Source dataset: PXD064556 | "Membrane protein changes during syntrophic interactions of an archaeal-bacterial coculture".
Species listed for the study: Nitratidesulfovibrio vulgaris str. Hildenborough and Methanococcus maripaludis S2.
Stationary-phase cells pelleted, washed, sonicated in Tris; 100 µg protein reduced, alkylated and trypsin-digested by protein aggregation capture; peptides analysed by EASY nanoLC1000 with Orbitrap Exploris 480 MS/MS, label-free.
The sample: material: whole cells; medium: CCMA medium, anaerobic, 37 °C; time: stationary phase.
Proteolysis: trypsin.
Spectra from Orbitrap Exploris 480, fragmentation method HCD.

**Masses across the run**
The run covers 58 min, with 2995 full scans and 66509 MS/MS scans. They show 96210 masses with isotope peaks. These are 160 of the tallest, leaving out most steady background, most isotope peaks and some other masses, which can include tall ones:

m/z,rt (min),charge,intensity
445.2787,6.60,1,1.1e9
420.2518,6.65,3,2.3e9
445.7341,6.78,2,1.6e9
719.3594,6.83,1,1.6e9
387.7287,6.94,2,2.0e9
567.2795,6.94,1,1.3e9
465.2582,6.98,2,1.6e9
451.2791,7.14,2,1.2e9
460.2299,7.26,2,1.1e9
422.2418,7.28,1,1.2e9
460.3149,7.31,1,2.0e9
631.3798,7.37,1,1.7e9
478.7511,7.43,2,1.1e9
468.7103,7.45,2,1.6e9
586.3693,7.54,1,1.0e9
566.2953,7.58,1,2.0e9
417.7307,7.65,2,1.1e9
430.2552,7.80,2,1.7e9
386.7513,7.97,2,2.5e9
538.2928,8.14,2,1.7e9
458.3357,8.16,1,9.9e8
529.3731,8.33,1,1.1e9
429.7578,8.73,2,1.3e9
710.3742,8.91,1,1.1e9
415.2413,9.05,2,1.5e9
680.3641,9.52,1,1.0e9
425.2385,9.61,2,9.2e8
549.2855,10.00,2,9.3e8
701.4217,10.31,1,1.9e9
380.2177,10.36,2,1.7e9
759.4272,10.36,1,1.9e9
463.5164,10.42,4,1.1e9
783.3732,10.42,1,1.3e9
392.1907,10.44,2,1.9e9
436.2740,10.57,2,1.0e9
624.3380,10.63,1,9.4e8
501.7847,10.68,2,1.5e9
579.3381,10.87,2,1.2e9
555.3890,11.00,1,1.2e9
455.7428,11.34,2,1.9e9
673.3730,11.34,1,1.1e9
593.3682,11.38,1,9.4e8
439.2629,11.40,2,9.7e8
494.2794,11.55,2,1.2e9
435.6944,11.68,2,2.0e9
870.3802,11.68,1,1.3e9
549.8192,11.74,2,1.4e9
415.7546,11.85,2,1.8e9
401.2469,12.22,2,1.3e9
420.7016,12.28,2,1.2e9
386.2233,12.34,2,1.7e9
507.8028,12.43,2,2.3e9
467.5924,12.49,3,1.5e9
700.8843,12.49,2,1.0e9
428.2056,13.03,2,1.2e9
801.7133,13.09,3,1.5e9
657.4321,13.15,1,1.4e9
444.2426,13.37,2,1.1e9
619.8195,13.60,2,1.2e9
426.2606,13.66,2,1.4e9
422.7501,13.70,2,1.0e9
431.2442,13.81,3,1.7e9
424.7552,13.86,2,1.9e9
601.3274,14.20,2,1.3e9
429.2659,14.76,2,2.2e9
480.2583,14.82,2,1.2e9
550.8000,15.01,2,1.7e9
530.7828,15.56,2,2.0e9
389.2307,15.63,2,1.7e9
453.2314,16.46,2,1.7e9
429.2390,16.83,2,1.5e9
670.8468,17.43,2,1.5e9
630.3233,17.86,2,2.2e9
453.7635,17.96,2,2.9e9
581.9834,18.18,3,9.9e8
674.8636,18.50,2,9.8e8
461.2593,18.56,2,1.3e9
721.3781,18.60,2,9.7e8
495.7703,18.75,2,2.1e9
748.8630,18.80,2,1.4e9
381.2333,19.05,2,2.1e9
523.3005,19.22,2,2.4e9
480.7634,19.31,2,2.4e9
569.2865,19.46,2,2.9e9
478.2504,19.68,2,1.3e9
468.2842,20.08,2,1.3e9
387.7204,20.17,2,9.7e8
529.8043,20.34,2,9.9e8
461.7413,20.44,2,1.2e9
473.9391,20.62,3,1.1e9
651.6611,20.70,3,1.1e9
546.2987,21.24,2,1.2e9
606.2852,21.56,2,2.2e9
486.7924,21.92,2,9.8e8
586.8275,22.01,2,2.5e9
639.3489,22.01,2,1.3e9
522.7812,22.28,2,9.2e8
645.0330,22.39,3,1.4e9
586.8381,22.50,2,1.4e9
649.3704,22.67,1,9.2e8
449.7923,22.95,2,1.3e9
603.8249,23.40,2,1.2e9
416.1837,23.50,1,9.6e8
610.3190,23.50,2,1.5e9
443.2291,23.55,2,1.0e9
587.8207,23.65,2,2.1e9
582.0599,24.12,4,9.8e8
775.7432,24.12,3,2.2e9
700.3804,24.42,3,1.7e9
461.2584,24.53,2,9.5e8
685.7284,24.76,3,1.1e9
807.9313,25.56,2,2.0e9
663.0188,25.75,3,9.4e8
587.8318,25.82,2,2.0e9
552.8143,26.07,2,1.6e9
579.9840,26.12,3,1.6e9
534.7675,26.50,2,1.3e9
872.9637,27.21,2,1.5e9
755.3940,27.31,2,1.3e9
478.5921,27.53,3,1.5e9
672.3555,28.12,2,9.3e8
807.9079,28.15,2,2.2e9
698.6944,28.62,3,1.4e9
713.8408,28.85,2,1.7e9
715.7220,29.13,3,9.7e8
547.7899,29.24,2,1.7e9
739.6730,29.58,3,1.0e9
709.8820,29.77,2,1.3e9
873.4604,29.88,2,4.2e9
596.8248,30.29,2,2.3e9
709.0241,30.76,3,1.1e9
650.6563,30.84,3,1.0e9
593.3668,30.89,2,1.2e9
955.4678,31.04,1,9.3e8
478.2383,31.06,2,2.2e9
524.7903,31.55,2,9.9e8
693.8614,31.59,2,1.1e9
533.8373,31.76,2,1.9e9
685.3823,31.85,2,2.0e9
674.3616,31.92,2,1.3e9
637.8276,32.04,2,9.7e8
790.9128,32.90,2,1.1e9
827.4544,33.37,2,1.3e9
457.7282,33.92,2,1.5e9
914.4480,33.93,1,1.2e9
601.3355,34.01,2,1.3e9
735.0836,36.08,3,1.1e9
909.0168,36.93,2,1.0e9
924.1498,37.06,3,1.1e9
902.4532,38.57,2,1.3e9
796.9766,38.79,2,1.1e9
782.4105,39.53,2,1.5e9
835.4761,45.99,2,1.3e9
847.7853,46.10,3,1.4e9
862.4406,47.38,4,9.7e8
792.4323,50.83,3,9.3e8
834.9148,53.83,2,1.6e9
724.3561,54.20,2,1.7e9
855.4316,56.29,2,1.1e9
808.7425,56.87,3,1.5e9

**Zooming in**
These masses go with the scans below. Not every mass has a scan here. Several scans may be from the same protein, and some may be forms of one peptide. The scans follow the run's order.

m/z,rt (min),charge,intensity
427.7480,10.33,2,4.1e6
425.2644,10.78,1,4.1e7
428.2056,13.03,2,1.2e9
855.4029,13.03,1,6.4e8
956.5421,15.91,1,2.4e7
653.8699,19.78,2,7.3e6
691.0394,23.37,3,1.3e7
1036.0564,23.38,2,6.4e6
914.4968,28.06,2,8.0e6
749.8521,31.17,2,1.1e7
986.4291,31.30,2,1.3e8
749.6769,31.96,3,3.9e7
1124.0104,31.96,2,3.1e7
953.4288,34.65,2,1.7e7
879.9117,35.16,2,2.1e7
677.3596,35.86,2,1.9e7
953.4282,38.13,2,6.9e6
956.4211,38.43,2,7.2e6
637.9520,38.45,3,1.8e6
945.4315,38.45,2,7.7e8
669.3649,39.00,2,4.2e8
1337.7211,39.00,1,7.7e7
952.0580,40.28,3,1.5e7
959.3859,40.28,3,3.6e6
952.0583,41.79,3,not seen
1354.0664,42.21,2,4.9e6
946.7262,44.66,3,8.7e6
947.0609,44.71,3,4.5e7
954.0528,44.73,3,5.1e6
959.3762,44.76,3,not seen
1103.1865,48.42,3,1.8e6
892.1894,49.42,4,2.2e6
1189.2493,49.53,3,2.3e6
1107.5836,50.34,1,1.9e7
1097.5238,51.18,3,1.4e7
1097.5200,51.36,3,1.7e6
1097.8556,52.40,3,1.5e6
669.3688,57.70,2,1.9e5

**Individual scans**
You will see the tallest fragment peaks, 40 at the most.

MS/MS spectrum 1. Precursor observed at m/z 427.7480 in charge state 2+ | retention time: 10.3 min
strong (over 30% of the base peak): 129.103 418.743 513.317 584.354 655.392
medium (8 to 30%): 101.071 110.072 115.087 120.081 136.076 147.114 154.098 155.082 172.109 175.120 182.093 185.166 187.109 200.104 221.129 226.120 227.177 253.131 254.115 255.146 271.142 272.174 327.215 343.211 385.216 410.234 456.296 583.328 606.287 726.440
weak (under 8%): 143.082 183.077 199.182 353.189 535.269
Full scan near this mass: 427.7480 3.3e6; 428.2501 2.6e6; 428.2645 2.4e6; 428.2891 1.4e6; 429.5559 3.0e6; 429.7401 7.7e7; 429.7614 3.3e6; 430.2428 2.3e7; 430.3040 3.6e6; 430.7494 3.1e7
Leading candidate: QAAAGLRPA
How sure: 0.99
From: Porin (DVU_0799, Q72DY0, Nitratidesulfovibrio vulgaris)
Peaks accounted for: 187.109 is y2, 343.211 is y3, 456.296 is y4, 513.317 is y5, 584.354 is y6, 655.392 is y7, 200.104 is b2, 271.142 is b3, 182.093 is b2-H2O, 183.077 is b2-NH3, 253.131 is b3-H2O, 254.115 is b3-NH3, 101.071 is a1, 172.109 is a2, 418.743 is precursor-H2O++, 115.087 is int(AA-CO), 143.082 is int(AA), 327.215 is int(GLR)

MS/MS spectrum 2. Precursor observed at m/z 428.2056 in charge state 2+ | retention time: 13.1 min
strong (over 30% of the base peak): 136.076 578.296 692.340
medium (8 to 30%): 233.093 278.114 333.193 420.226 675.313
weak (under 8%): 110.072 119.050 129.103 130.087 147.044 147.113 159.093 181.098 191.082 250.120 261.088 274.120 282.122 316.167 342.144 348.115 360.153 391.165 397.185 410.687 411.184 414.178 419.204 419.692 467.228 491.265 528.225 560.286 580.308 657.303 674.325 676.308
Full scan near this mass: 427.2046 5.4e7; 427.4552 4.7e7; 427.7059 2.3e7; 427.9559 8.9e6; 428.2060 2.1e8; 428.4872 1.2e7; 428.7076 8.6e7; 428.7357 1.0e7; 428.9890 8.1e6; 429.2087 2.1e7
Leading candidate: YNSASWK
How sure: 0.99
From: Porin (DVU_0799, Q72DY0, Nitratidesulfovibrio vulgaris)
Peaks accounted for: 147.113 is y1, 333.193 is y2, 420.226 is y3, 491.265 is y4, 578.296 is y5, 692.340 is y6, 278.114 is b2, 129.103 is y1-H2O, 130.087 is y1-NH3, 316.167 is y2-NH3, 560.286 is y5-H2O, 674.325 is y6-H2O, 675.313 is y6-NH3, 261.088 is b2-NH3, 250.120 is a2, 419.204 is precursor-H2O++, 419.692 is precursor-NH3++, 274.120 is int(SW), 360.153 is int(NSAS), 136.076 is imm(Y), 159.093 is imm(W)

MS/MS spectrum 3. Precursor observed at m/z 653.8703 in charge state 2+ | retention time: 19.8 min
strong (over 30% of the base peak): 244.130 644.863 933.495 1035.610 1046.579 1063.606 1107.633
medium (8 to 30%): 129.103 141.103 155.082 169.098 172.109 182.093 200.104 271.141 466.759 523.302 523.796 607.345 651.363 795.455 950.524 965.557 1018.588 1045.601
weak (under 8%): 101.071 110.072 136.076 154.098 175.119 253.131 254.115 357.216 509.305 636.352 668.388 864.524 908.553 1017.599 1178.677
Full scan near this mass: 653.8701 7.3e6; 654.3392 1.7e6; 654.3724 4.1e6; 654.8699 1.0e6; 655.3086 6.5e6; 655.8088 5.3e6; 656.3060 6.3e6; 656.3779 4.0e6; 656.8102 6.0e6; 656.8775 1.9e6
Compared with scan 1, this peptide measures about 452.24 Da heavier. Shared peaks include scan 1's b2 and b3. Moved by the same mass: scan 1's y3 to 795.455 (y8 here), y5 to 965.557 (y10 here), y7 to 1107.633 (y12 here).
Leading candidate: QAAAGLRPANLPAG
How sure: 0.99
From: Porin (DVU_0799, Q72DY0, Nitratidesulfovibrio vulgaris)
Peaks accounted for: 244.130 is y3, 357.216 is y4, 795.455 is y8, 965.557 is y10, 1107.633 is y12, 1178.677 is y13, 200.104 is b2, 271.141 is b3, 668.388 is b7, 950.524 is b10, 1063.606 is b11, 182.093 is b2-H2O, 253.131 is b3-H2O, 254.115 is b3-NH3, 651.363 is b7-NH3, 933.495 is b10-NH3, 466.759 is b10-H2O++, 1045.601 is b11-H2O, 1046.579 is b11-NH3, 523.302 is b11-H2O++, 523.796 is b11-NH3++, 607.345 is b13-H2O++, 101.071 is a1, 172.109 is a2, 1035.610 is a11, 644.863 is precursor-H2O++, 141.103 is int(PA-CO), 169.098 is int(PA)

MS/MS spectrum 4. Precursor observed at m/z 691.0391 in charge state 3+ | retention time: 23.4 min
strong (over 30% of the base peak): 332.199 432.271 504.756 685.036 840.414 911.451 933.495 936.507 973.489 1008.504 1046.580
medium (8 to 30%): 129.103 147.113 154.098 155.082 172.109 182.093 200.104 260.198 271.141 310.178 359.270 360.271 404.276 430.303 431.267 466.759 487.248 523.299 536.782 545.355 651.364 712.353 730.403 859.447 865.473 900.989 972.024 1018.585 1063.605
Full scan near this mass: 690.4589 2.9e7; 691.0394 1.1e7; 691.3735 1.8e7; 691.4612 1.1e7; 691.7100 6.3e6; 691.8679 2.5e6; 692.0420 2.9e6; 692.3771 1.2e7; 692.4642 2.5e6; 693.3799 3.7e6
Relative to scan 3, this peptide measures about 764.37 Da heavier. The peaks in common include scan 3's b2, b3 and b11. Moved by the same mass: that scan's y3 to 1008.504 (y10 here).
Leading candidate: QAAAGLRPANLPAGATTTFDK
How sure: 0.90
From: Porin (DVU_0799, Q72DY0, Nitratidesulfovibrio vulgaris)
Peaks accounted for: 147.113 is y1, 712.353 is y6, 840.414 is y8, 911.451 is y9, 1008.504 is y10, 504.756 is y10++, 865.473 is y17++, 900.989 is y18++, 936.507 is y19++, 972.024 is y20++, 200.104 is b2, 271.141 is b3, 1063.605 is b11, 129.103 is y1-H2O, 182.093 is b2-H2O, 651.364 is b7-NH3, 933.495 is b10-NH3, 466.759 is b10-H2O++, 1046.580 is b11-NH3, 523.299 is b11-H2O++, 172.109 is a2, 685.036 is precursor-H2O+++

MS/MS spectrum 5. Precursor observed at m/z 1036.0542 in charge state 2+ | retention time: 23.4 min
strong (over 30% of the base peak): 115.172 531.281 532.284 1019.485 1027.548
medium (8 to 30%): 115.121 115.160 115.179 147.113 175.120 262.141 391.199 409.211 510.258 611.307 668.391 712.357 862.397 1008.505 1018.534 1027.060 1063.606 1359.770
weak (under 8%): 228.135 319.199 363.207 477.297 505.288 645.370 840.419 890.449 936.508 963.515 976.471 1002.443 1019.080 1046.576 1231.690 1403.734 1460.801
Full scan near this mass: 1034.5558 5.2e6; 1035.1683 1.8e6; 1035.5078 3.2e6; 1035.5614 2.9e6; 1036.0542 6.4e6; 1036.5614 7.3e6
Same neutral mass as scan 4, at another charge and at about the same time. Shared peaks include that scan's b11, y1, y6, y8, y10 and y19++.
Leading candidate: QAAAGLRPANLPAGATTTFDK
How sure: 0.99
From: Porin (DVU_0799, Q72DY0, Nitratidesulfovibrio vulgaris)
Peaks accounted for: 147.113 is y1, 262.141 is y2, 409.211 is y3, 510.258 is y4, 611.307 is y5, 712.357 is y6, 840.419 is y8, 1008.505 is y10, 1403.734 is y14, 936.508 is y19++, 668.391 is b7, 1063.606 is b11, 1231.690 is b13, 1359.770 is b15, 1460.801 is b16, 391.199 is y3-H2O, 963.515 is y20-NH3++, 1046.576 is b11-NH3, 1027.060 is precursor-H2O++, 1027.548 is precursor-NH3++, 228.135 is int(NL)

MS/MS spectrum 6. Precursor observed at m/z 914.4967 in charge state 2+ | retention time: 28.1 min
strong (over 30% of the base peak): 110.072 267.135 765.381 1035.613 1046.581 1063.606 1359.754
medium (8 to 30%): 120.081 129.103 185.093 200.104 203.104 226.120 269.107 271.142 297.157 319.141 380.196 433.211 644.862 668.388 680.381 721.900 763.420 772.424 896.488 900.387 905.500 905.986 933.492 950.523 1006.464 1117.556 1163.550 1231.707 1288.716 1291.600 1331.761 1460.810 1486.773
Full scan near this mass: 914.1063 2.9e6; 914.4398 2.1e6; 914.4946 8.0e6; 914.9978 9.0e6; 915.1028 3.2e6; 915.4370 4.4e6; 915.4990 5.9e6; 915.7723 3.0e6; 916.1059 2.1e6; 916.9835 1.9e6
Against scan 5, this peptide measures about 243.11 Da lighter. Shared peaks include that scan's b7, b11, b13, b15 and b16. Moved by the same mass: scan 5's y4 to 267.135 (y2 here), y10 to 765.381 (y8 here).
Leading candidate: QAAAGLRPANLPAGATTTF
How sure: 0.99
From: Porin (DVU_0799, Q72DY0, Nitratidesulfovibrio vulgaris)
Peaks accounted for: 267.135 is y2, 765.381 is y8, 200.104 is b2, 271.142 is b3, 668.388 is b7, 950.523 is b10, 1063.606 is b11, 1231.707 is b13, 1288.716 is b14, 644.862 is b14++, 1359.754 is b15, 680.381 is b15++, 1460.810 is b16, 933.492 is b10-NH3, 1046.581 is b11-NH3, 721.900 is b16-H2O++, 772.424 is b17-H2O++, 1035.613 is a11, 1331.761 is a15, 905.986 is precursor-NH3++, 185.093 is int(TT-H2O), 203.104 is int(TT), 226.120 is int(PAG), 297.157 is int(PAGA), 120.081 is imm(F)

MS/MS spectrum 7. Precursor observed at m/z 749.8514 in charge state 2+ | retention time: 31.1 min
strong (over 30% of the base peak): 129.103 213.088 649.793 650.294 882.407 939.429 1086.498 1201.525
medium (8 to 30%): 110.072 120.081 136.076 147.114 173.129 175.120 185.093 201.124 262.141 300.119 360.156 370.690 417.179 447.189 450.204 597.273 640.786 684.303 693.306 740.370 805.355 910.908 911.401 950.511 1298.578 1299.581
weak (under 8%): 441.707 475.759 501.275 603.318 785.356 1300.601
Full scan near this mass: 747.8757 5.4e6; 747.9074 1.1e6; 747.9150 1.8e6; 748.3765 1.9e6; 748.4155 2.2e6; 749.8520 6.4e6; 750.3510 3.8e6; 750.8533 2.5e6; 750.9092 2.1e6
Leading candidate: ISPDFGPTSFGMDK
How sure: 0.99
From: Porin (DVU_0799, Q72DY0, Nitratidesulfovibrio vulgaris)
Peaks accounted for: 147.114 is y1, 262.141 is y2, 450.204 is y4, 597.273 is y5, 684.303 is y6, 785.356 is y7, 882.407 is y8, 441.707 is y8++, 939.429 is y9, 1086.498 is y10, 1201.525 is y11, 1298.578 is y12, 649.793 is y12++, 693.306 is y13++, 201.124 is b2, 129.103 is y1-H2O, 640.786 is y12-H2O++, 173.129 is a2, 185.093 is int(SP), 213.088 is int(PD), 300.119 is int(SPD), 360.156 is int(PDF), 417.179 is int(PDFG), 447.189 is int(SPDF), 120.081 is imm(F), 650.294 is y12++ 13C, 1299.581 is y12 13C

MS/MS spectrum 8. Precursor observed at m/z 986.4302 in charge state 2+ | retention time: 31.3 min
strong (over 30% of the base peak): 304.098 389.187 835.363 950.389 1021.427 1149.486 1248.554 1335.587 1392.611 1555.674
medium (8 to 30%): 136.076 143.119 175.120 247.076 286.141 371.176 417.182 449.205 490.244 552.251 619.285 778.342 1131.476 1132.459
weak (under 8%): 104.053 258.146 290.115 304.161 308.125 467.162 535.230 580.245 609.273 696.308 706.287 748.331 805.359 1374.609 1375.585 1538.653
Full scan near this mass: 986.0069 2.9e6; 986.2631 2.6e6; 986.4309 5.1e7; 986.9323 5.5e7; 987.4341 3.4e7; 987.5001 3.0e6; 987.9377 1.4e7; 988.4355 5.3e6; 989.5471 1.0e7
Leading candidate: MDGIYGSVQADSEEWER
How sure: 0.99
From: Porin (DVU_0799, Q72DY0, Nitratidesulfovibrio vulgaris)
Peaks accounted for: 175.120 is y1, 304.161 is y2, 490.244 is y3, 619.285 is y4, 748.331 is y5, 835.363 is y6, 950.389 is y7, 1021.427 is y8, 1149.486 is y9, 1248.554 is y10, 1335.587 is y11, 1392.611 is y12, 1555.674 is y13, 778.342 is y13++, 247.076 is b2, 304.098 is b3, 417.182 is b4, 580.245 is b5, 1131.476 is y9-H2O, 1132.459 is y9-NH3, 1374.609 is y12-H2O, 1375.585 is y12-NH3, 1538.653 is y13-NH3, 706.287 is b7-H2O, 805.359 is b8-H2O, 389.187 is a4, 552.251 is a5, 286.141 is int(DGI), 290.115 is int(YGS-H2O), 308.125 is int(YGS), 449.205 is int(DGIY), 104.053 is imm(M), 136.076 is imm(Y)

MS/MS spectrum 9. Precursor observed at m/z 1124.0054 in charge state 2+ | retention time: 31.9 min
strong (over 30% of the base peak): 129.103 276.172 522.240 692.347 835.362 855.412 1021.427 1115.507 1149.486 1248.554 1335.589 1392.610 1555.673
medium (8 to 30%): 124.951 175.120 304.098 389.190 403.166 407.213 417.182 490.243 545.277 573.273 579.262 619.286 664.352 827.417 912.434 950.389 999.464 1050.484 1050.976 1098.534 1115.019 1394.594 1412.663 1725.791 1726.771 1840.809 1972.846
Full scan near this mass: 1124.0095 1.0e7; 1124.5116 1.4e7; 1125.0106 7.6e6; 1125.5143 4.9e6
Relative to scan 8, the neutral mass is about 275.15 Da heavier. Recurring here: that scan's y6, y7, y8, y9, y10, y11, y12 and y13. Shifted by that mass: scan 8's b3 to 579.262 (b5 here), b4 to 692.347 (b6 here), b5 to 855.412 (b7 here).
Leading candidate: FKMDGIYGSVQADSEEWER
How sure: 0.99
From: Porin (DVU_0799, Q72DY0, Nitratidesulfovibrio vulgaris)
Peaks accounted for: 175.120 is y1, 490.243 is y3, 619.286 is y4, 835.362 is y6, 950.389 is y7, 1021.427 is y8, 1149.486 is y9, 1248.554 is y10, 1335.589 is y11, 1392.610 is y12, 1555.673 is y13, 1725.791 is y15, 1840.809 is y16, 1050.484 is y18++, 276.172 is b2, 407.213 is b3, 522.240 is b4, 579.262 is b5, 692.347 is b6, 855.412 is b7, 912.434 is b8, 999.464 is b9, 1098.534 is b10, 1412.663 is b13, 664.352 is a6, 827.417 is a7, 1115.507 is precursor-NH3++, 304.098 is int(MDG), 417.182 is int(MDGI)

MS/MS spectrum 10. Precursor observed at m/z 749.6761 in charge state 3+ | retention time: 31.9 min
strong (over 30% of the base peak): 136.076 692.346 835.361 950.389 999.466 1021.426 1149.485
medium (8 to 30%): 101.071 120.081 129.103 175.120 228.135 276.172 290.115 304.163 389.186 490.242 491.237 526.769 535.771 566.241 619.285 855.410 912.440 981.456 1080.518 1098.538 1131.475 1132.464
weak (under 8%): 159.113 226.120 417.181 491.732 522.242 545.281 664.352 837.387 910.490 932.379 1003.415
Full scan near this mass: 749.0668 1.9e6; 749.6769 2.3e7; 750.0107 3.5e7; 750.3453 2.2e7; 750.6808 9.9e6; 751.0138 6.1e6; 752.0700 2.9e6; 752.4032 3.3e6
The same neutral mass as scan 9, in a different charge state and at about the same time. Shared peaks include scan 9's b10, y1, y3, y4, y6, y7, y8 and y9.
Leading candidate: FKMDGIYGSVQADSEEWER
How sure: 0.99
From: Porin (DVU_0799, Q72DY0, Nitratidesulfovibrio vulgaris)
Peaks accounted for: 175.120 is y1, 304.163 is y2, 490.242 is y3, 619.285 is y4, 835.361 is y6, 950.389 is y7, 1021.426 is y8, 1149.485 is y9, 276.172 is b2, 522.242 is b4, 692.346 is b6, 855.410 is b7, 912.440 is b8, 999.466 is b9, 1098.538 is b10, 932.379 is y7-H2O, 1003.415 is y8-H2O, 1131.475 is y9-H2O, 1132.464 is y9-NH3, 566.241 is y9-H2O++, 981.456 is b9-H2O, 1080.518 is b10-H2O, 664.352 is a6, 228.135 is int(VQ), 417.181 is int(MDGI), 101.071 is imm(Q), 120.081 is imm(F), 136.076 is imm(Y)

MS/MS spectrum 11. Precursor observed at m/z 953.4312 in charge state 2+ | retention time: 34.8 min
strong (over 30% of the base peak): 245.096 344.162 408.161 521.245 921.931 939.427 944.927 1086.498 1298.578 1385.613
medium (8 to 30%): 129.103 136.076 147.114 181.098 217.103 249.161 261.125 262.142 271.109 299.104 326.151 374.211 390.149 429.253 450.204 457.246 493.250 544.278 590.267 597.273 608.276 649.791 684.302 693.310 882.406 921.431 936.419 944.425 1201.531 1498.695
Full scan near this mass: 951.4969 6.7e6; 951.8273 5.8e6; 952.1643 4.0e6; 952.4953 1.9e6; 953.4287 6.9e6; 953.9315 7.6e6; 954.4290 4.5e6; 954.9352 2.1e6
Against scan 7, the neutral mass is about 407.16 Da heavier. The peaks in common include scan 7's y6, y8, y9, y10, y11, y12, y12++ and y13++. Moved by the same mass: scan 7's b2 to 608.276 (b5 here).
Leading candidate: M[+15.9949]PYISPDFGPTSFGMDK
How sure: 0.99
From: Porin (DVU_0799, Q72DY0, Nitratidesulfovibrio vulgaris)
Peaks accounted for: 147.114 is y1, 262.142 is y2, 450.204 is y4, 597.273 is y5, 684.302 is y6, 882.406 is y8, 939.427 is y9, 1086.498 is y10, 1201.531 is y11, 1298.578 is y12, 649.791 is y12++, 1385.613 is y13, 693.310 is y13++, 1498.695 is y14, 245.096 is b2, 408.161 is b3, 521.245 is b4, 608.276 is b5, 129.103 is y1-H2O, 181.098 is b2-CH4SO, 344.162 is b3-CH4SO, 390.149 is b3-H2O, 457.246 is b4-CH4SO, 544.278 is b5-CH4SO, 590.267 is b5-H2O, 217.103 is a2, 493.250 is a4, 921.431 is precursor-CH4SO++, 944.425 is precursor-H2O++, 261.125 is int(PY), 374.211 is int(PYI), 136.076 is imm(Y), 921.931 is precursor-CH4SO++ 13C, 944.927 is precursor-H2O++ 13C

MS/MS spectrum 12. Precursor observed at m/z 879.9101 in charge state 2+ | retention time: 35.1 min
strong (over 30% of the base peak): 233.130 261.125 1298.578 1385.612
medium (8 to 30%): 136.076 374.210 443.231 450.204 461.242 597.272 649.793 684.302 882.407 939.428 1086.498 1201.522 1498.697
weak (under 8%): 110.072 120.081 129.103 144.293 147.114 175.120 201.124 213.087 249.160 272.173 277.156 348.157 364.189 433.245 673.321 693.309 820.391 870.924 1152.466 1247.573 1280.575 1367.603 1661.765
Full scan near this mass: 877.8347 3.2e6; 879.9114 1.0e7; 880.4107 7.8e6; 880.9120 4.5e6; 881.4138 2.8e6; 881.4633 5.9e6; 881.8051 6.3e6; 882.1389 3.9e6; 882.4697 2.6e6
Compared with scan 7, this peptide measures about 260.12 Da heavier. The peaks in common include that scan's y6, y8, y9, y10, y11, y12, y12++ and y13++. Shifted by that mass: scan 7's b2 to 461.242 (b4 here).
Leading candidate: PYISPDFGPTSFGMDK
How sure: 0.99
From: Porin (DVU_0799, Q72DY0, Nitratidesulfovibrio vulgaris)
Peaks accounted for: 147.114 is y1, 450.204 is y4, 597.272 is y5, 684.302 is y6, 882.407 is y8, 939.428 is y9, 1086.498 is y10, 1201.522 is y11, 1298.578 is y12, 649.793 is y12++, 1385.612 is y13, 693.309 is y13++, 1498.697 is y14, 1661.765 is y15, 261.125 is b2, 374.210 is b3, 461.242 is b4, 673.321 is b6, 820.391 is b7, 129.103 is y1-H2O, 1280.575 is y12-H2O, 1367.603 is y13-H2O, 443.231 is b4-H2O, 233.130 is a2, 433.245 is a4, 201.124 is int(IS), 213.087 is int(PD), 249.160 is int(YI-CO), 277.156 is int(YI), 364.189 is int(YIS), 120.081 is imm(F), 136.076 is imm(Y)

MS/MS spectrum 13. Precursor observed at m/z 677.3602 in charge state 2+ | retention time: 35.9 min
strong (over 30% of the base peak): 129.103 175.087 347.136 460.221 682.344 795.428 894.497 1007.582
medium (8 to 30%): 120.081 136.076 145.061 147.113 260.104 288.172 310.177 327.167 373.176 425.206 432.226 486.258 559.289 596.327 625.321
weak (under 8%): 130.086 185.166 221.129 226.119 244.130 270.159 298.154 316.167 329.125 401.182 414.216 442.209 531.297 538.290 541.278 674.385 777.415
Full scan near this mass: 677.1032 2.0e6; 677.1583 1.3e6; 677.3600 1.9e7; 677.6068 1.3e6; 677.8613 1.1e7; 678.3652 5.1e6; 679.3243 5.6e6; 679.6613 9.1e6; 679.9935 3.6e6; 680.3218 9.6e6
Leading candidate: SGW[+15.9949]LVIGSLDYK
How sure: 0.90
From: Porin (DVU_0799, Q72DY0, Nitratidesulfovibrio vulgaris)
Peaks accounted for: 147.113 is y1, 310.177 is y2, 425.206 is y3, 538.290 is y4, 625.321 is y5, 682.344 is y6, 795.428 is y7, 894.497 is y8, 1007.582 is y9, 145.061 is b2, 347.136 is b3, 460.221 is b4, 559.289 is b5, 129.103 is y1-H2O, 130.086 is y1-NH3, 777.415 is y7-H2O, 596.327 is y10-H2O++, 329.125 is b3-H2O, 442.209 is b4-H2O, 541.278 is b5-H2O, 432.226 is a4, 531.297 is a5, 260.104 is int(GW[+15.9949]), 288.172 is int(W[+15.9949]L-CO), 316.167 is int(W[+15.9949]L), 373.176 is int(GSLD), 136.076 is imm(Y)

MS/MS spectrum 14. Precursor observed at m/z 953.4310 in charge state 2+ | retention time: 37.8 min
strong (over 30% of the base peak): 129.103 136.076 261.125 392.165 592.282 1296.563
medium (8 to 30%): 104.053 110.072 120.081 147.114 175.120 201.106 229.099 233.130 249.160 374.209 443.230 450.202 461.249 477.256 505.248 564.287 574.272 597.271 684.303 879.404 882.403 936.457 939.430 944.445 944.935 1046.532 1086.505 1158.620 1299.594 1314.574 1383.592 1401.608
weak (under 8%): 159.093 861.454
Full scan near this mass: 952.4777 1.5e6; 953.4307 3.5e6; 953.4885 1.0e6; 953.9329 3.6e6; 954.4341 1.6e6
Same precursor as scan 11, but 3 min later. A modification may sit on another residue here, which would move the fragments between the two sites. Recurring here: that scan's y1, y4, y5, y6, y8, y9 and y10.
Leading candidate: MPYISP[+15.9949]DFGPTSFGMDK
How sure: 0.99
From: Porin (DVU_0799, Q72DY0, Nitratidesulfovibrio vulgaris)
Peaks accounted for: 147.114 is y1, 450.202 is y4, 597.271 is y5, 684.303 is y6, 882.403 is y8, 939.430 is y9, 1086.505 is y10, 1314.574 is y12, 1401.608 is y13, 229.099 is b2, 392.165 is b3, 505.248 is b4, 592.282 is b5, 129.103 is y1-H2O, 1296.563 is y12-H2O, 1383.592 is y13-H2O, 879.404 is y16-NH3++, 574.272 is b5-H2O, 201.106 is a2, 477.256 is a4, 564.287 is a5, 233.130 is int(PY-CO), 261.125 is int(PY), 374.209 is int(PYI), 104.053 is imm(M), 120.081 is imm(F), 136.076 is imm(Y)

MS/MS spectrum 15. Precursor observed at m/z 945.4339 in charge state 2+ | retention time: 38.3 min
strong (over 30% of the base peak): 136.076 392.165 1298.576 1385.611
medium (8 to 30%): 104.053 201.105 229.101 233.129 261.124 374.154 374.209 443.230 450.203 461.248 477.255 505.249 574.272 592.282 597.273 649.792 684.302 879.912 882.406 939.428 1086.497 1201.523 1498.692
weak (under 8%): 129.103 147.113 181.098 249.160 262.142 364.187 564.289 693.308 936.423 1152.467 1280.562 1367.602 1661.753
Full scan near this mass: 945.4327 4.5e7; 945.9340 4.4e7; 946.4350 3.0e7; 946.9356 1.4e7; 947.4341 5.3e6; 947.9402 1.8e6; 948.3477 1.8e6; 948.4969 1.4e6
Relative to scan 14, the neutral mass is about 15.99 Da lighter. The peaks in common include that scan's b5, y1, y4, y5, y6, y8, y9 and y10. Moved by the same mass: scan 14's y12 to 1298.576, y13 to 1385.611.
Leading candidate: MPYISPDFGPTSFGMDK
How sure: 0.99
From: Porin (DVU_0799, Q72DY0, Nitratidesulfovibrio vulgaris)
Peaks accounted for: 147.113 is y1, 262.142 is y2, 450.203 is y4, 597.273 is y5, 684.302 is y6, 882.406 is y8, 939.428 is y9, 1086.497 is y10, 1201.523 is y11, 1298.576 is y12, 649.792 is y12++, 1385.611 is y13, 693.308 is y13++, 1498.692 is y14, 1661.753 is y15, 879.912 is y16++, 229.101 is b2, 392.165 is b3, 505.249 is b4, 592.282 is b5, 129.103 is y1-H2O, 1280.562 is y12-H2O, 1367.602 is y13-H2O, 374.154 is b3-H2O, 574.272 is b5-H2O, 201.105 is a2, 477.255 is a4, 564.289 is a5, 936.423 is precursor-H2O++, 233.129 is int(PY-CO), 261.124 is int(PY), 364.187 is int(YIS), 374.209 is int(PYI), 104.053 is imm(M), 136.076 is imm(Y)

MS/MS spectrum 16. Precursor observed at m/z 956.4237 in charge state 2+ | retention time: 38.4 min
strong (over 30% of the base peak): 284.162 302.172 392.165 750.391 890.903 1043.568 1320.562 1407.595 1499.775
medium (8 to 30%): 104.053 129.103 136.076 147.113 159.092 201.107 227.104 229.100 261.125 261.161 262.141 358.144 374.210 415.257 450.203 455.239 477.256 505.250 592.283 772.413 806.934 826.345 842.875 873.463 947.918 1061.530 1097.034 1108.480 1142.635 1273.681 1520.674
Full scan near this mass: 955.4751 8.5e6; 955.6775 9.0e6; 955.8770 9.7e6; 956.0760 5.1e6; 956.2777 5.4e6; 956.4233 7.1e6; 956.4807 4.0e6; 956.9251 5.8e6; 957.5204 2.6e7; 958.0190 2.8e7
Relative to scan 15, the neutral mass is about 21.98 Da heavier. Shared peaks include scan 15's b2, b3, b4, b5, y1, y2 and y4. Moved by the same mass, divided by the ion's charge: that scan's y12 to 1320.562, y13 to 1407.595, y14 to 1520.674, y16++ to 890.903.
Leading candidate: MPYISPDFGPTSFGMDK + a sodium ion in place of a proton (+21.982 Da) (site open)
How sure: 0.90
From: Porin (DVU_0799, Q72DY0, Nitratidesulfovibrio vulgaris)
Peaks accounted for: 147.113 is y1, 262.141 is y2, 450.203 is y4, 1320.562 is y12, 1407.595 is y13, 1520.674 is y14, 890.903 is y16++, 229.100 is b2, 392.165 is b3, 505.250 is b4, 592.283 is b5, 826.345 is b7, 129.103 is y1-H2O, 201.107 is a2, 477.256 is a4, 947.918 is precursor-NH3++, 374.210 is int(PYI), 104.053 is imm(M), 136.076 is imm(Y)

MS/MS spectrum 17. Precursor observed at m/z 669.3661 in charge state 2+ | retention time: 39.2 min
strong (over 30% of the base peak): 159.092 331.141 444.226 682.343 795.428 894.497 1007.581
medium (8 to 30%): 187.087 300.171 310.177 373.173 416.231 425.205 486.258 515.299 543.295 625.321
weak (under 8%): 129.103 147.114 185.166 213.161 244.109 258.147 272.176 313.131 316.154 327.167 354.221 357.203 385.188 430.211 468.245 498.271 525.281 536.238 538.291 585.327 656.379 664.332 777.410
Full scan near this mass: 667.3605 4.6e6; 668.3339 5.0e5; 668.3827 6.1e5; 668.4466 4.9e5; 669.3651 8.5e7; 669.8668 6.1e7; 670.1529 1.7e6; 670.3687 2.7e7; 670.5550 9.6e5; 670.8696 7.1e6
Compared with scan 13, this peptide measures about 15.99 Da lighter. The peaks in common include that scan's y2, y3, y4, y5, y6, y7, y8 and y9. Moved by the same mass: scan 13's b3 to 331.141, b4 to 444.226, b5 to 543.295.
Leading candidate: SGWLVIGSLDYK
How sure: 0.99
From: Porin (DVU_0799, Q72DY0, Nitratidesulfovibrio vulgaris)
Peaks accounted for: 147.114 is y1, 310.177 is y2, 425.205 is y3, 538.291 is y4, 625.321 is y5, 682.343 is y6, 795.428 is y7, 894.497 is y8, 1007.581 is y9, 331.141 is b3, 444.226 is b4, 543.295 is b5, 656.379 is b6, 129.103 is y1-H2O, 664.332 is y6-H2O, 777.410 is y7-H2O, 313.131 is b3-H2O, 525.281 is b5-H2O, 416.231 is a4, 515.299 is a5, 185.166 is int(LV-CO), 213.161 is int(LV), 244.109 is int(GW), 258.147 is int(IGS), 272.176 is int(WL-CO), 300.171 is int(WL), 373.173 is int(GSLD), 159.092 is imm(W)

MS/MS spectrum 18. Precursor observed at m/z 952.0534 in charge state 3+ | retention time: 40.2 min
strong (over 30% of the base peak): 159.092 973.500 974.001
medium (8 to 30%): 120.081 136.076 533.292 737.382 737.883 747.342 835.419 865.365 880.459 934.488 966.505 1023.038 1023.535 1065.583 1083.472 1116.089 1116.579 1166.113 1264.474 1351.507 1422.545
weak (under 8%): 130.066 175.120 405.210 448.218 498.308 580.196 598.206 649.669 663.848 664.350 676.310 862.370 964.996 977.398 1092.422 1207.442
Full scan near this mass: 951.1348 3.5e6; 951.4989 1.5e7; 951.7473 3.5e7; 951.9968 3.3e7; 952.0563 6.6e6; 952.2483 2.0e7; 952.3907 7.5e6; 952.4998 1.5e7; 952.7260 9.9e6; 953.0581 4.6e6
Leading candidate: MSM[+15.9949]MTPGLFAWYASGDDDDANNGSER
How sure: 0.40
Not ruled out: MSMM[+15.9949]TPGLFAWYASGDDDDANNGSER (0.30); M[+15.9949]SMMTPGLFAWYASGDDDDANNGSER (0.25)
From: Porin (DVU_0799, Q72DY0, Nitratidesulfovibrio vulgaris)
Peaks accounted for, assuming the first: 175.120 is y1, 448.218 is y4, 676.310 is y6, 747.342 is y7, 862.370 is y8, 977.398 is y9, 1092.422 is y10, 1207.442 is y11, 1264.474 is y12, 1351.507 is y13, 1422.545 is y14, 598.206 is b5, 865.365 is b8, 1083.472 is b10, 580.196 is b5-H2O, 120.081 is imm(F), 136.076 is imm(Y), 159.092 is imm(W)
Probable second peptide in the scan: RLDLPEGANVFNFVWVPGGSKGDGDKIVTLTDTER/4 at m/z 951.50, with 405.210 is y3, 498.308 is b4, 835.419 is y7, 934.488 is y8, 966.505 is b9

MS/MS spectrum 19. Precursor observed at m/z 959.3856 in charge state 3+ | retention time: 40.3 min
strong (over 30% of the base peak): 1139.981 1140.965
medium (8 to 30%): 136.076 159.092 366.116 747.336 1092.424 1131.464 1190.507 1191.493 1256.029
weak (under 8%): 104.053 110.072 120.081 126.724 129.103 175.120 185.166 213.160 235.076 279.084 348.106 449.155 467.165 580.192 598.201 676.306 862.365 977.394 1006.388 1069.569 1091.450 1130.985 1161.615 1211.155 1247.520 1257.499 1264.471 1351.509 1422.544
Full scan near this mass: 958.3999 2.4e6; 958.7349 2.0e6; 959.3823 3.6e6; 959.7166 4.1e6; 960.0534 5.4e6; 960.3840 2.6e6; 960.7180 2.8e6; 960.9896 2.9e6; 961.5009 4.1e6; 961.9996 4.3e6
Leading candidate: unassigned

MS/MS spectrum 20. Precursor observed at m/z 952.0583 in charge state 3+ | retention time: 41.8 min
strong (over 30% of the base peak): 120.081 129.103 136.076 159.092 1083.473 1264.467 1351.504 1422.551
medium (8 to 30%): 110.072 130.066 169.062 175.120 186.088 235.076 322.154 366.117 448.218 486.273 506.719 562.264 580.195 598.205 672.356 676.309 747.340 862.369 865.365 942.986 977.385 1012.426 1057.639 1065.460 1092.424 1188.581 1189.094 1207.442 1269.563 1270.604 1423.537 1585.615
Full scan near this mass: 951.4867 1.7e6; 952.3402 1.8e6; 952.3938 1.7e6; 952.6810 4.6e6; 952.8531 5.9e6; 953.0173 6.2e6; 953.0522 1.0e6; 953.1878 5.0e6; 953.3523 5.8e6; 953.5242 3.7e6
Leading candidate: M[+15.9949]SMMTPGLFAWYASGDDDDANNGSER
How sure: 0.95
Not ruled out: MSM[+15.9949]MTPGLFAWYASGDDDDANNGSER (0.05)
From: Porin (DVU_0799, Q72DY0, Nitratidesulfovibrio vulgaris)
Peaks accounted for, assuming the first: 175.120 is y1, 448.218 is y4, 562.264 is y5, 676.309 is y6, 747.340 is y7, 862.369 is y8, 977.385 is y9, 1092.424 is y10, 1207.442 is y11, 1264.467 is y12, 1351.504 is y13, 1422.551 is y14, 1585.615 is y15, 235.076 is b2, 366.117 is b3, 598.205 is b5, 865.365 is b8, 1012.426 is b9, 1083.473 is b10, 1269.563 is b11, 580.195 is b5-H2O, 1065.460 is b10-H2O, 186.088 is int(AN), 486.273 is int(PGLFA), 672.356 is int(PGLFAW), 120.081 is imm(F), 136.076 is imm(Y), 159.092 is imm(W)

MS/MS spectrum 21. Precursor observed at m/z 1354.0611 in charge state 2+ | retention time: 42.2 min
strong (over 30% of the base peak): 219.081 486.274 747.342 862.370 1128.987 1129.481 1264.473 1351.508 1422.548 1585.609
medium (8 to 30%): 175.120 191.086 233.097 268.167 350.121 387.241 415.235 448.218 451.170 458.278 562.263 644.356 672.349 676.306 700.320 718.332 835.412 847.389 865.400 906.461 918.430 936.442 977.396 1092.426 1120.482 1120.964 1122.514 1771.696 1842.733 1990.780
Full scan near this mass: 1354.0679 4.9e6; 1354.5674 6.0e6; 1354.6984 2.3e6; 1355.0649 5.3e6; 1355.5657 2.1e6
Against scan 20, the neutral mass is about 147.05 Da lighter. Recurring here: that scan's y7, y8, y9, y10, y12, y13, y14 and y15. Moved by the same mass: scan 20's b5 to 451.170 (b4 here), b8 to 718.332 (b7 here), b9 to 865.400 (b8 here), b10 to 936.442 (b9 here), b11 to 1122.514 (b10 here).
Leading candidate: SMMTPGLFAWYASGDDDDANNGSER
How sure: 0.99
From: Porin (DVU_0799, Q72DY0, Nitratidesulfovibrio vulgaris)
Peaks accounted for: 175.120 is y1, 448.218 is y4, 562.263 is y5, 676.306 is y6, 747.342 is y7, 862.370 is y8, 977.396 is y9, 1092.426 is y10, 1264.473 is y12, 1351.508 is y13, 1422.548 is y14, 1585.609 is y15, 1771.696 is y16, 1842.733 is y17, 1128.987 is y21++, 219.081 is b2, 350.121 is b3, 451.170 is b4, 718.332 is b7, 865.400 is b8, 936.442 is b9, 1122.514 is b10, 700.320 is b7-H2O, 847.389 is b8-H2O, 918.430 is b9-H2O, 191.086 is a2, 233.097 is int(MT), 268.167 is int(PGL), 415.235 is int(PGLF), 486.274 is int(PGLFA), 1129.481 is y21++ 13C

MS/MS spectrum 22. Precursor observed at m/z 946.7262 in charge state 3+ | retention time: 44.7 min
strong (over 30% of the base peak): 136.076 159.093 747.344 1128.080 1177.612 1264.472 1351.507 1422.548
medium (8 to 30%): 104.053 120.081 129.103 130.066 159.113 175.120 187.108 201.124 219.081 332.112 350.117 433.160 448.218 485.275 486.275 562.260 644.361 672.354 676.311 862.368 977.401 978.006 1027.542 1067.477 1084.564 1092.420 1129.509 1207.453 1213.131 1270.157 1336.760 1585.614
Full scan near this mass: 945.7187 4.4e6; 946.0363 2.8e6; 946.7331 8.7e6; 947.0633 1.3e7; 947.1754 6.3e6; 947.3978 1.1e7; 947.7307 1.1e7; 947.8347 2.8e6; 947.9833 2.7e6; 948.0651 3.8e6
Against scan 20, the neutral mass is about 16.00 Da lighter. The peaks in common include that scan's y8, y9, y10, y11, y12, y13, y14 and y15. Moved by the same mass: scan 20's b2 to 219.081, b3 to 350.117, b10 to 1067.477.
Leading candidate: MSMMTPGLFAWYASGDDDDANNGSER
How sure: 0.99
From: Porin (DVU_0799, Q72DY0, Nitratidesulfovibrio vulgaris)
Peaks accounted for: 175.120 is y1, 448.218 is y4, 562.260 is y5, 676.311 is y6, 747.344 is y7, 862.368 is y8, 977.401 is y9, 1092.420 is y10, 1207.453 is y11, 1264.472 is y12, 1351.507 is y13, 1422.548 is y14, 1585.614 is y15, 219.081 is b2, 350.117 is b3, 1067.477 is b10, 332.112 is b3-H2O, 486.275 is int(PGLFA), 672.354 is int(PGLFAW), 104.053 is imm(M), 120.081 is imm(F), 136.076 is imm(Y), 159.093 is imm(W)

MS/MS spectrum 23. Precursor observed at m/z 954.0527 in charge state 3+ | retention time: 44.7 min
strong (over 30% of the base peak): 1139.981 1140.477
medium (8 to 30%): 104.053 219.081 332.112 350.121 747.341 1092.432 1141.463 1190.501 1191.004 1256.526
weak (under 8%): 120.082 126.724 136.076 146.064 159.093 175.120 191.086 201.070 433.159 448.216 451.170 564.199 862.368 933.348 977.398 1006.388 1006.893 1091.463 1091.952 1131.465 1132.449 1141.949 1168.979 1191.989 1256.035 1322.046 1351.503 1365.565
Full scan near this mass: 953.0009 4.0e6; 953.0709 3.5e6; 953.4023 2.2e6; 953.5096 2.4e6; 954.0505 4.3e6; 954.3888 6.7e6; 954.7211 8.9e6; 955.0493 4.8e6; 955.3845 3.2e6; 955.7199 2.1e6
Leading candidate: MSMMTPGLFAWYASGDDDDANNGSER plus a sodium ion in place of a proton (+21.982 Da), site not determined
How sure: 0.40
From: Porin (DVU_0799, Q72DY0, Nitratidesulfovibrio vulgaris), if the peptide is right
Peaks accounted for: 175.120 is y1, 448.216 is y4, 747.341 is y7, 862.368 is y8, 977.398 is y9, 1092.432 is y10, 1006.388 is y18++, 1091.463 is y20++, 1139.981 is y21++, 1190.501 is y22++, 1256.035 is y23++, 219.081 is b2, 350.121 is b3, 1131.465 is y21-NH3++, 201.070 is b2-H2O, 332.112 is b3-H2O, 564.199 is b5-H2O, 191.086 is a2, 451.170 is int(SMMT), 104.053 is imm(M), 120.082 is imm(F), 136.076 is imm(Y), 159.093 is imm(W), 1006.893 is y18++ 13C, 1140.477 is y21++ 13C, 1191.004 is y22++ 13C

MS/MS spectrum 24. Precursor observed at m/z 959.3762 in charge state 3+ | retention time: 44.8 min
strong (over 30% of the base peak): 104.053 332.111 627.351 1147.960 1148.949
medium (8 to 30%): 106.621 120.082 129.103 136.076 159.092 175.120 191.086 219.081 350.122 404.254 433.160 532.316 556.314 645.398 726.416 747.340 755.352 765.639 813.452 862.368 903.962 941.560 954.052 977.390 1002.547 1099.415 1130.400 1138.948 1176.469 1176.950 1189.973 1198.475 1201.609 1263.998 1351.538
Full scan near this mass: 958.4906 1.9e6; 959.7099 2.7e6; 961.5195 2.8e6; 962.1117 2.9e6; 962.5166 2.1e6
Leading candidate: MSMMTPGLFAWYASGDDDDANNGSER with a calcium ion in place of two protons (+37.947 Da) (unlocalised)
How sure: 0.40
From: Porin (DVU_0799, Q72DY0, Nitratidesulfovibrio vulgaris), if the peptide is right
Peaks accounted for: 175.120 is y1, 747.340 is y7, 862.368 is y8, 977.390 is y9, 1099.415 is y20++, 1147.960 is y21++, 1198.475 is y22++, 1263.998 is y23++, 219.081 is b2, 350.122 is b3, 1138.948 is y21-H2O++, 1189.973 is y22-NH3++, 332.111 is b3-H2O, 191.086 is a2, 104.053 is imm(M), 120.082 is imm(F), 136.076 is imm(Y), 159.092 is imm(W)

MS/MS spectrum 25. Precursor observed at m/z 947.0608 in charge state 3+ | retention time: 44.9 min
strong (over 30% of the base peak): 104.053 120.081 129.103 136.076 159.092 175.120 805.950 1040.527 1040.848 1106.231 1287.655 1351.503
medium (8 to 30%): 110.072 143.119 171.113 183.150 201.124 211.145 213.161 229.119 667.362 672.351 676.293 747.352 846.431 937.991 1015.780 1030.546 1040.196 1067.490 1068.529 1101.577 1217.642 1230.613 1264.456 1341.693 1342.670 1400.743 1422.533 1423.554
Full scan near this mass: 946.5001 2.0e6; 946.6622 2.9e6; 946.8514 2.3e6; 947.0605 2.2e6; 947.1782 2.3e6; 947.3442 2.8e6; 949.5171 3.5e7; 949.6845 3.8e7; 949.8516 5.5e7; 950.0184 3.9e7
Leading candidate: MSMMTPGLFAWYASGDDDDANNGSER selected as M+1
How sure: 0.90
From: Porin (DVU_0799, Q72DY0, Nitratidesulfovibrio vulgaris)
Peaks accounted for: 175.120 is y1, 676.293 is y6, 747.352 is y7, 1264.456 is y12, 1351.503 is y13, 1422.533 is y14, 1067.490 is b10, 672.351 is int(PGLFAW), 104.053 is imm(M), 120.081 is imm(F), 136.076 is imm(Y), 159.092 is imm(W)

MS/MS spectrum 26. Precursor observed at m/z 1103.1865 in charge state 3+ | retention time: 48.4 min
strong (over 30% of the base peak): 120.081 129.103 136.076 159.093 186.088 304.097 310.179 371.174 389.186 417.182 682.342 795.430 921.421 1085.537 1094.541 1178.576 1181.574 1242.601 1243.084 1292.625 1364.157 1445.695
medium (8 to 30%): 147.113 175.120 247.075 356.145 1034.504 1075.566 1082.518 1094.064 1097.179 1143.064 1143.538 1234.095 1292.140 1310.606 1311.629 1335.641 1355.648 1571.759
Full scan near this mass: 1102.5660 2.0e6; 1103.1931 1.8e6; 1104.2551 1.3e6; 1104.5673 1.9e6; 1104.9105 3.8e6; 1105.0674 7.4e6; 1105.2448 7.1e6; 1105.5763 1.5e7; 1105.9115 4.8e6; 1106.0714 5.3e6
Leading candidate: MDGIYGSVQADSEEWERSGW[+15.9949]LVIGSLDYK selected as M+1
How sure: 0.40
Not ruled out: MDGIYGSVQADSEEW[+15.9949]ERSGWLVIGSLDYK selected as M+1 (0.40)
From: Porin (DVU_0799, Q72DY0, Nitratidesulfovibrio vulgaris), if the peptide is right
Peaks accounted for, assuming the first: 147.113 is y1, 310.179 is y2, 682.342 is y6, 795.430 is y7, 1085.537 is y18++, 1143.064 is y19++, 1178.576 is y20++, 1242.601 is y21++, 1292.140 is y22++, 1335.641 is y23++, 1364.157 is y24++, 1445.695 is y25++, 247.075 is b2, 304.097 is b3, 417.182 is b4, 129.103 is y1-H2O, 1234.095 is y21-NH3++, 1355.648 is y24-NH3++, 389.186 is a4, 1097.179 is precursor-NH3+++, 136.076 is imm(Y), 159.093 is imm(W)

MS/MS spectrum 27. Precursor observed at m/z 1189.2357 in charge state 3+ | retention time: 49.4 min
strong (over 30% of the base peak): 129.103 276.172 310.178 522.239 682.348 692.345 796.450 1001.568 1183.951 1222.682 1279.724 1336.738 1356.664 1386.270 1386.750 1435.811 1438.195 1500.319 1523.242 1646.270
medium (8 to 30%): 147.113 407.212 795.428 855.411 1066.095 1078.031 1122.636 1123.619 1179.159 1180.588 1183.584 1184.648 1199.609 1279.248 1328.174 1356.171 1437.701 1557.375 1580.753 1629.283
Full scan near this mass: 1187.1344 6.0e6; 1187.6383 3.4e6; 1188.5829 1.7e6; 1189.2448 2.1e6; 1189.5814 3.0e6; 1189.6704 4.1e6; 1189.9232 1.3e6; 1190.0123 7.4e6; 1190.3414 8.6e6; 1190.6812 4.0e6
Against scan 10, the neutral mass is about 1318.68 Da heavier. Shared peaks include that scan's b2, b4, b6 and b7.
Leading candidate: FKMDGIYGSVQADSEEWERSGWLVIGSLDYK
How sure: 0.90
From: Porin (DVU_0799, Q72DY0, Nitratidesulfovibrio vulgaris)
Peaks accounted for: 147.113 is y1, 310.178 is y2, 682.348 is y6, 795.428 is y7, 1356.171 is y24++, 1437.701 is y25++, 276.172 is b2, 407.212 is b3, 522.239 is b4, 692.345 is b6, 855.411 is b7, 129.103 is y1-H2O

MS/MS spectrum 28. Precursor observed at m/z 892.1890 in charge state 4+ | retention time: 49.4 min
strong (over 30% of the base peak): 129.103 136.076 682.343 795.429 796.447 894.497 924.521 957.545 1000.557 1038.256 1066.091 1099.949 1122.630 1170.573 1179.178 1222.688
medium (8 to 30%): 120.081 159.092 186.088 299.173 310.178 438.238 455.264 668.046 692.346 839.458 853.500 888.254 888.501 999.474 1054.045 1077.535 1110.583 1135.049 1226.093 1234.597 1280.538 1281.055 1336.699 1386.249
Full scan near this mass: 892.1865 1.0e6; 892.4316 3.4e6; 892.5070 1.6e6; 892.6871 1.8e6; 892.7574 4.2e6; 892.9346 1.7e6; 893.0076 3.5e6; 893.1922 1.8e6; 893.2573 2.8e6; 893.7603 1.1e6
The same neutral mass as scan 27, in a different charge state and at about the same time. The peaks in common include scan 27's b6, y2, y6 and y7.
Leading candidate: FKMDGIYGSVQADSEEWERSGWLVIGSLDYK
How sure: 0.90
From: Porin (DVU_0799, Q72DY0, Nitratidesulfovibrio vulgaris)
Peaks accounted for: 310.178 is y2, 682.343 is y6, 795.429 is y7, 894.497 is y8, 1077.535 is y18++, 1135.049 is y19++, 1170.573 is y20++, 1234.597 is y21++, 692.346 is b6, 999.474 is b9, 129.103 is y1-H2O, 1226.093 is y21-NH3++, 299.173 is int(VQA), 120.081 is imm(F), 136.076 is imm(Y), 159.092 is imm(W)

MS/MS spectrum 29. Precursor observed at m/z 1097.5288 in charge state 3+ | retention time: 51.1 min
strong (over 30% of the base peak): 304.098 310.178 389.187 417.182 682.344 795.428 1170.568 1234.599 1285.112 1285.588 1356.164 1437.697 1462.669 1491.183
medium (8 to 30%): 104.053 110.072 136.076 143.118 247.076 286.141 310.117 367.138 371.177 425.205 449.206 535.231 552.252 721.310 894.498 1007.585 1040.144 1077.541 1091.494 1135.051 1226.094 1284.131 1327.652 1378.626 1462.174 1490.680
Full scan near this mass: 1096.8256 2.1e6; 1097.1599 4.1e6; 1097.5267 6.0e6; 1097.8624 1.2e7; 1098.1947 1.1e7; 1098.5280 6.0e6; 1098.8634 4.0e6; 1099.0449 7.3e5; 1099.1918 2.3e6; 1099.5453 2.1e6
Compared with scan 27, this peptide measures about 275.12 Da lighter. Shared peaks include that scan's y2, y6, y7, y24++ and y25++.
Leading candidate: MDGIYGSVQADSEEWERSGWLVIGSLDYK
How sure: 0.99
From: Porin (DVU_0799, Q72DY0, Nitratidesulfovibrio vulgaris)
Peaks accounted for: 310.178 is y2, 425.205 is y3, 682.344 is y6, 795.428 is y7, 894.498 is y8, 1007.585 is y9, 1077.541 is y18++, 1135.051 is y19++, 1170.568 is y20++, 1234.599 is y21++, 1284.131 is y22++, 1327.652 is y23++, 1356.164 is y24++, 1437.697 is y25++, 247.076 is b2, 304.098 is b3, 417.182 is b4, 1491.183 is b27++, 1226.094 is y21-NH3++, 389.187 is a4, 286.141 is int(DGI), 449.206 is int(DGIY), 104.053 is imm(M), 136.076 is imm(Y)
Probable second peptide in the scan: DGHGPAWGNSLFEDAAEFGYGMGMAFNQRR/3 at m/z 1096.83, with 310.117 is b3, 367.138 is b4, 535.231 is b6, 721.310 is b7

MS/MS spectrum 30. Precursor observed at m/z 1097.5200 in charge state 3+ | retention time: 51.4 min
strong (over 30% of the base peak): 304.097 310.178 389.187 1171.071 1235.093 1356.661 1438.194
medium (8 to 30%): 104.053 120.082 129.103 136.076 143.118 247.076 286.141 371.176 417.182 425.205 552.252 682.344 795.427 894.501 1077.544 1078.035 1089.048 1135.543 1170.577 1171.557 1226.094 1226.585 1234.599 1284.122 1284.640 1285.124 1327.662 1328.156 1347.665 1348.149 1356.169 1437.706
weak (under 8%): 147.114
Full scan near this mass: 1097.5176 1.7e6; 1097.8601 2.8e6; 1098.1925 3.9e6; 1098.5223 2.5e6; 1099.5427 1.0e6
Same precursor as scan 29 and at about the same time. Recurring here: scan 29's y8, y18++, y20++, y21++, y22++, y23++, y24++ and y25++.
Leading candidate: MDGIYGSVQADSEEWERSGWLVIGSLDYK
How sure: 0.99
From: Porin (DVU_0799, Q72DY0, Nitratidesulfovibrio vulgaris)
Peaks accounted for: 147.114 is y1, 310.178 is y2, 425.205 is y3, 682.344 is y6, 795.427 is y7, 894.501 is y8, 1077.544 is y18++, 1170.577 is y20++, 1234.599 is y21++, 1284.122 is y22++, 1327.662 is y23++, 1356.169 is y24++, 1437.706 is y25++, 247.076 is b2, 304.097 is b3, 417.182 is b4, 129.103 is y1-H2O, 1226.094 is y21-NH3++, 1347.665 is y24-NH3++, 389.187 is a4, 286.141 is int(DGI), 104.053 is imm(M), 136.076 is imm(Y), 1226.585 is y21-NH3++ 13C, 1328.156 is y23++ 13C

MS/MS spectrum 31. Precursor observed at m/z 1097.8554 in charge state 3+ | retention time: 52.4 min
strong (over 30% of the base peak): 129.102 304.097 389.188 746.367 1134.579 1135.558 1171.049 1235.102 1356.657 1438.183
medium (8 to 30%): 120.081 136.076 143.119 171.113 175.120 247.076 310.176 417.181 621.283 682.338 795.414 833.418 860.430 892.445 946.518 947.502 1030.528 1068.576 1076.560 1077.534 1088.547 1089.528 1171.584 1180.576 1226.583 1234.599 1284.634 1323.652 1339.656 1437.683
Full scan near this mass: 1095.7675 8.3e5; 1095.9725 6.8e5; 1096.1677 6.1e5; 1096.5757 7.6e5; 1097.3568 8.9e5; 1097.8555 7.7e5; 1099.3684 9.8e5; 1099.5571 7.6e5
Leading candidate: MDGIYGSVQ[+0.9840]ADSEEWERSGWLVIGSLDYK
How sure: 0.30
From: Porin (DVU_0799, Q72DY0, Nitratidesulfovibrio vulgaris), if the peptide is right
Peaks accounted for: 310.176 is y2, 682.338 is y6, 795.414 is y7, 1077.534 is y18++, 1235.102 is y21++, 1284.634 is y22++, 1356.657 is y24++, 1438.183 is y25++, 247.076 is b2, 304.097 is b3, 417.181 is b4, 129.102 is y1-H2O, 1226.583 is y21-NH3++, 389.188 is a4, 143.119 is int(GI-CO), 171.113 is int(GI), 136.076 is imm(Y)

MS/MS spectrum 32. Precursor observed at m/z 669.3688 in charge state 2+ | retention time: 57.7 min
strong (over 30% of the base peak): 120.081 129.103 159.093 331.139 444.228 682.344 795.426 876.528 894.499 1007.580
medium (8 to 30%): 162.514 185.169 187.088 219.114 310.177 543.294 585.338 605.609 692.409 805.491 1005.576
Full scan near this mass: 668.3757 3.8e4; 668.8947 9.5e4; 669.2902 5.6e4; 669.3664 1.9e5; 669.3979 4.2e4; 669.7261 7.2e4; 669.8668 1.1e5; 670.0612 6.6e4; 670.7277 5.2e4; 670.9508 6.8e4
Same precursor as scan 17, but 19 min later. Recurring here: that scan's b3, b4, b5, y2, y6, y7, y8 and y9.
Leading candidate: SGWLVIGSLDYK
How sure: 0.90
From: Porin (DVU_0799, Q72DY0, Nitratidesulfovibrio vulgaris)
Peaks accounted for: 310.177 is y2, 682.344 is y6, 795.426 is y7, 894.499 is y8, 1007.580 is y9, 331.139 is b3, 444.228 is b4, 543.294 is b5, 129.103 is y1-H2O, 159.093 is imm(W)

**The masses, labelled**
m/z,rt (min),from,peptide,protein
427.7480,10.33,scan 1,QAAAGLRPA,Porin (Q72DY0)
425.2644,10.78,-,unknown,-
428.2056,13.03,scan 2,YNSASWK,Porin (Q72DY0)
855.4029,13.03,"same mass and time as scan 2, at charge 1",YNSASWK,Porin (Q72DY0)
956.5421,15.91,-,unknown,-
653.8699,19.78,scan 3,QAAAGLRPANLPAG,Porin (Q72DY0)
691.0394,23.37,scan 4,QAAAGLRPANLPAGATTTFDK,Porin (Q72DY0)
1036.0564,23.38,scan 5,QAAAGLRPANLPAGATTTFDK,Porin (Q72DY0)
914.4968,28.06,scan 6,QAAAGLRPANLPAGATTTF,Porin (Q72DY0)
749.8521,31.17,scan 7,ISPDFGPTSFGMDK,Porin (Q72DY0)
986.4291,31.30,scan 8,MDGIYGSVQADSEEWER,Porin (Q72DY0)
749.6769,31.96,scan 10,FKMDGIYGSVQADSEEWER,Porin (Q72DY0)
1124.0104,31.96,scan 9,FKMDGIYGSVQADSEEWER,Porin (Q72DY0)
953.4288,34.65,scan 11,M[+15.9949]PYISPDFGPTSFGMDK,Porin (Q72DY0)
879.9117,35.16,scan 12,PYISPDFGPTSFGMDK,Porin (Q72DY0)
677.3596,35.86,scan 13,SGW[+15.9949]LVIGSLDYK,Porin (Q72DY0)
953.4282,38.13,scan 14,MPYISP[+15.9949]DFGPTSFGMDK,Porin (Q72DY0)
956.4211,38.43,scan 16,"MPYISPDFGPTSFGMDK and a sodium ion in place of a proton (+21.982 Da), position not fixed by the fragments",Porin (Q72DY0)
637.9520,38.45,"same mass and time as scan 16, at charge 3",MPYISPDFGPTSFGMDK with a sodium ion in place of a proton (+21.982 Da); the site is not settled,Porin (Q72DY0)
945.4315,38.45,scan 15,MPYISPDFGPTSFGMDK,Porin (Q72DY0)
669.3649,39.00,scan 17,SGWLVIGSLDYK,Porin (Q72DY0)
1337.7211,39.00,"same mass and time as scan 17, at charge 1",SGWLVIGSLDYK,Porin (Q72DY0)
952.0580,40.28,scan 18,MSM[+15.9949]MTPGLFAWYASGDDDDANNGSER (site uncertain),Porin (Q72DY0)
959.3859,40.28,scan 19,unknown,-
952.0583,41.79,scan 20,M[+15.9949]SMMTPGLFAWYASGDDDDANNGSER (site uncertain),Porin (Q72DY0)
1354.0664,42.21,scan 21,SMMTPGLFAWYASGDDDDANNGSER,Porin (Q72DY0)
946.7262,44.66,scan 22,MSMMTPGLFAWYASGDDDDANNGSER,Porin (Q72DY0)
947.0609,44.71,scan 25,MSMMTPGLFAWYASGDDDDANNGSER selected as M+1,Porin (Q72DY0)
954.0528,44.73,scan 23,"MSMMTPGLFAWYASGDDDDANNGSER plus a sodium ion in place of a proton (+21.982 Da), site not determined (only a guess)","Porin (Q72DY0), if the peptide is right"
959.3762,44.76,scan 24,"MSMMTPGLFAWYASGDDDDANNGSER, carrying a calcium ion in place of two protons (+37.947 Da) at an undetermined site (only a guess)","Porin (Q72DY0), if the peptide is right"
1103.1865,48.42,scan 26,MDGIYGSVQADSEEWERSGW[+15.9949]LVIGSLDYK selected as M+1 (only a guess),"Porin (Q72DY0), if the peptide is right"
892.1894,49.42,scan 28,FKMDGIYGSVQADSEEWERSGWLVIGSLDYK,Porin (Q72DY0)
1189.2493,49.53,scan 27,FKMDGIYGSVQADSEEWERSGWLVIGSLDYK,Porin (Q72DY0)
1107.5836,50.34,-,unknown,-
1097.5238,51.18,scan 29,MDGIYGSVQADSEEWERSGWLVIGSLDYK,Porin (Q72DY0)
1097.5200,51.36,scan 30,MDGIYGSVQADSEEWERSGWLVIGSLDYK,Porin (Q72DY0)
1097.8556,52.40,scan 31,MDGIYGSVQ[+0.9840]ADSEEWERSGWLVIGSLDYK (only a guess),"Porin (Q72DY0), if the peptide is right"
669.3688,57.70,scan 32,SGWLVIGSLDYK,Porin (Q72DY0)

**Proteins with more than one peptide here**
- Scans 1, 2, 3, 4, 5, 6, 7, 8, 9, 10, 11, 12, 13, 14, 15, 16, 17, 18, 20, 21, 22, 25, 27, 28, 29, 30 and 32: 15 peptides of Porin (DVU_0799, Q72DY0, Nitratidesulfovibrio vulgaris). These scans cover residues 219-246 and 267-340 of its 466 residues. Scans 23, 24, 26 and 31 may belong here too.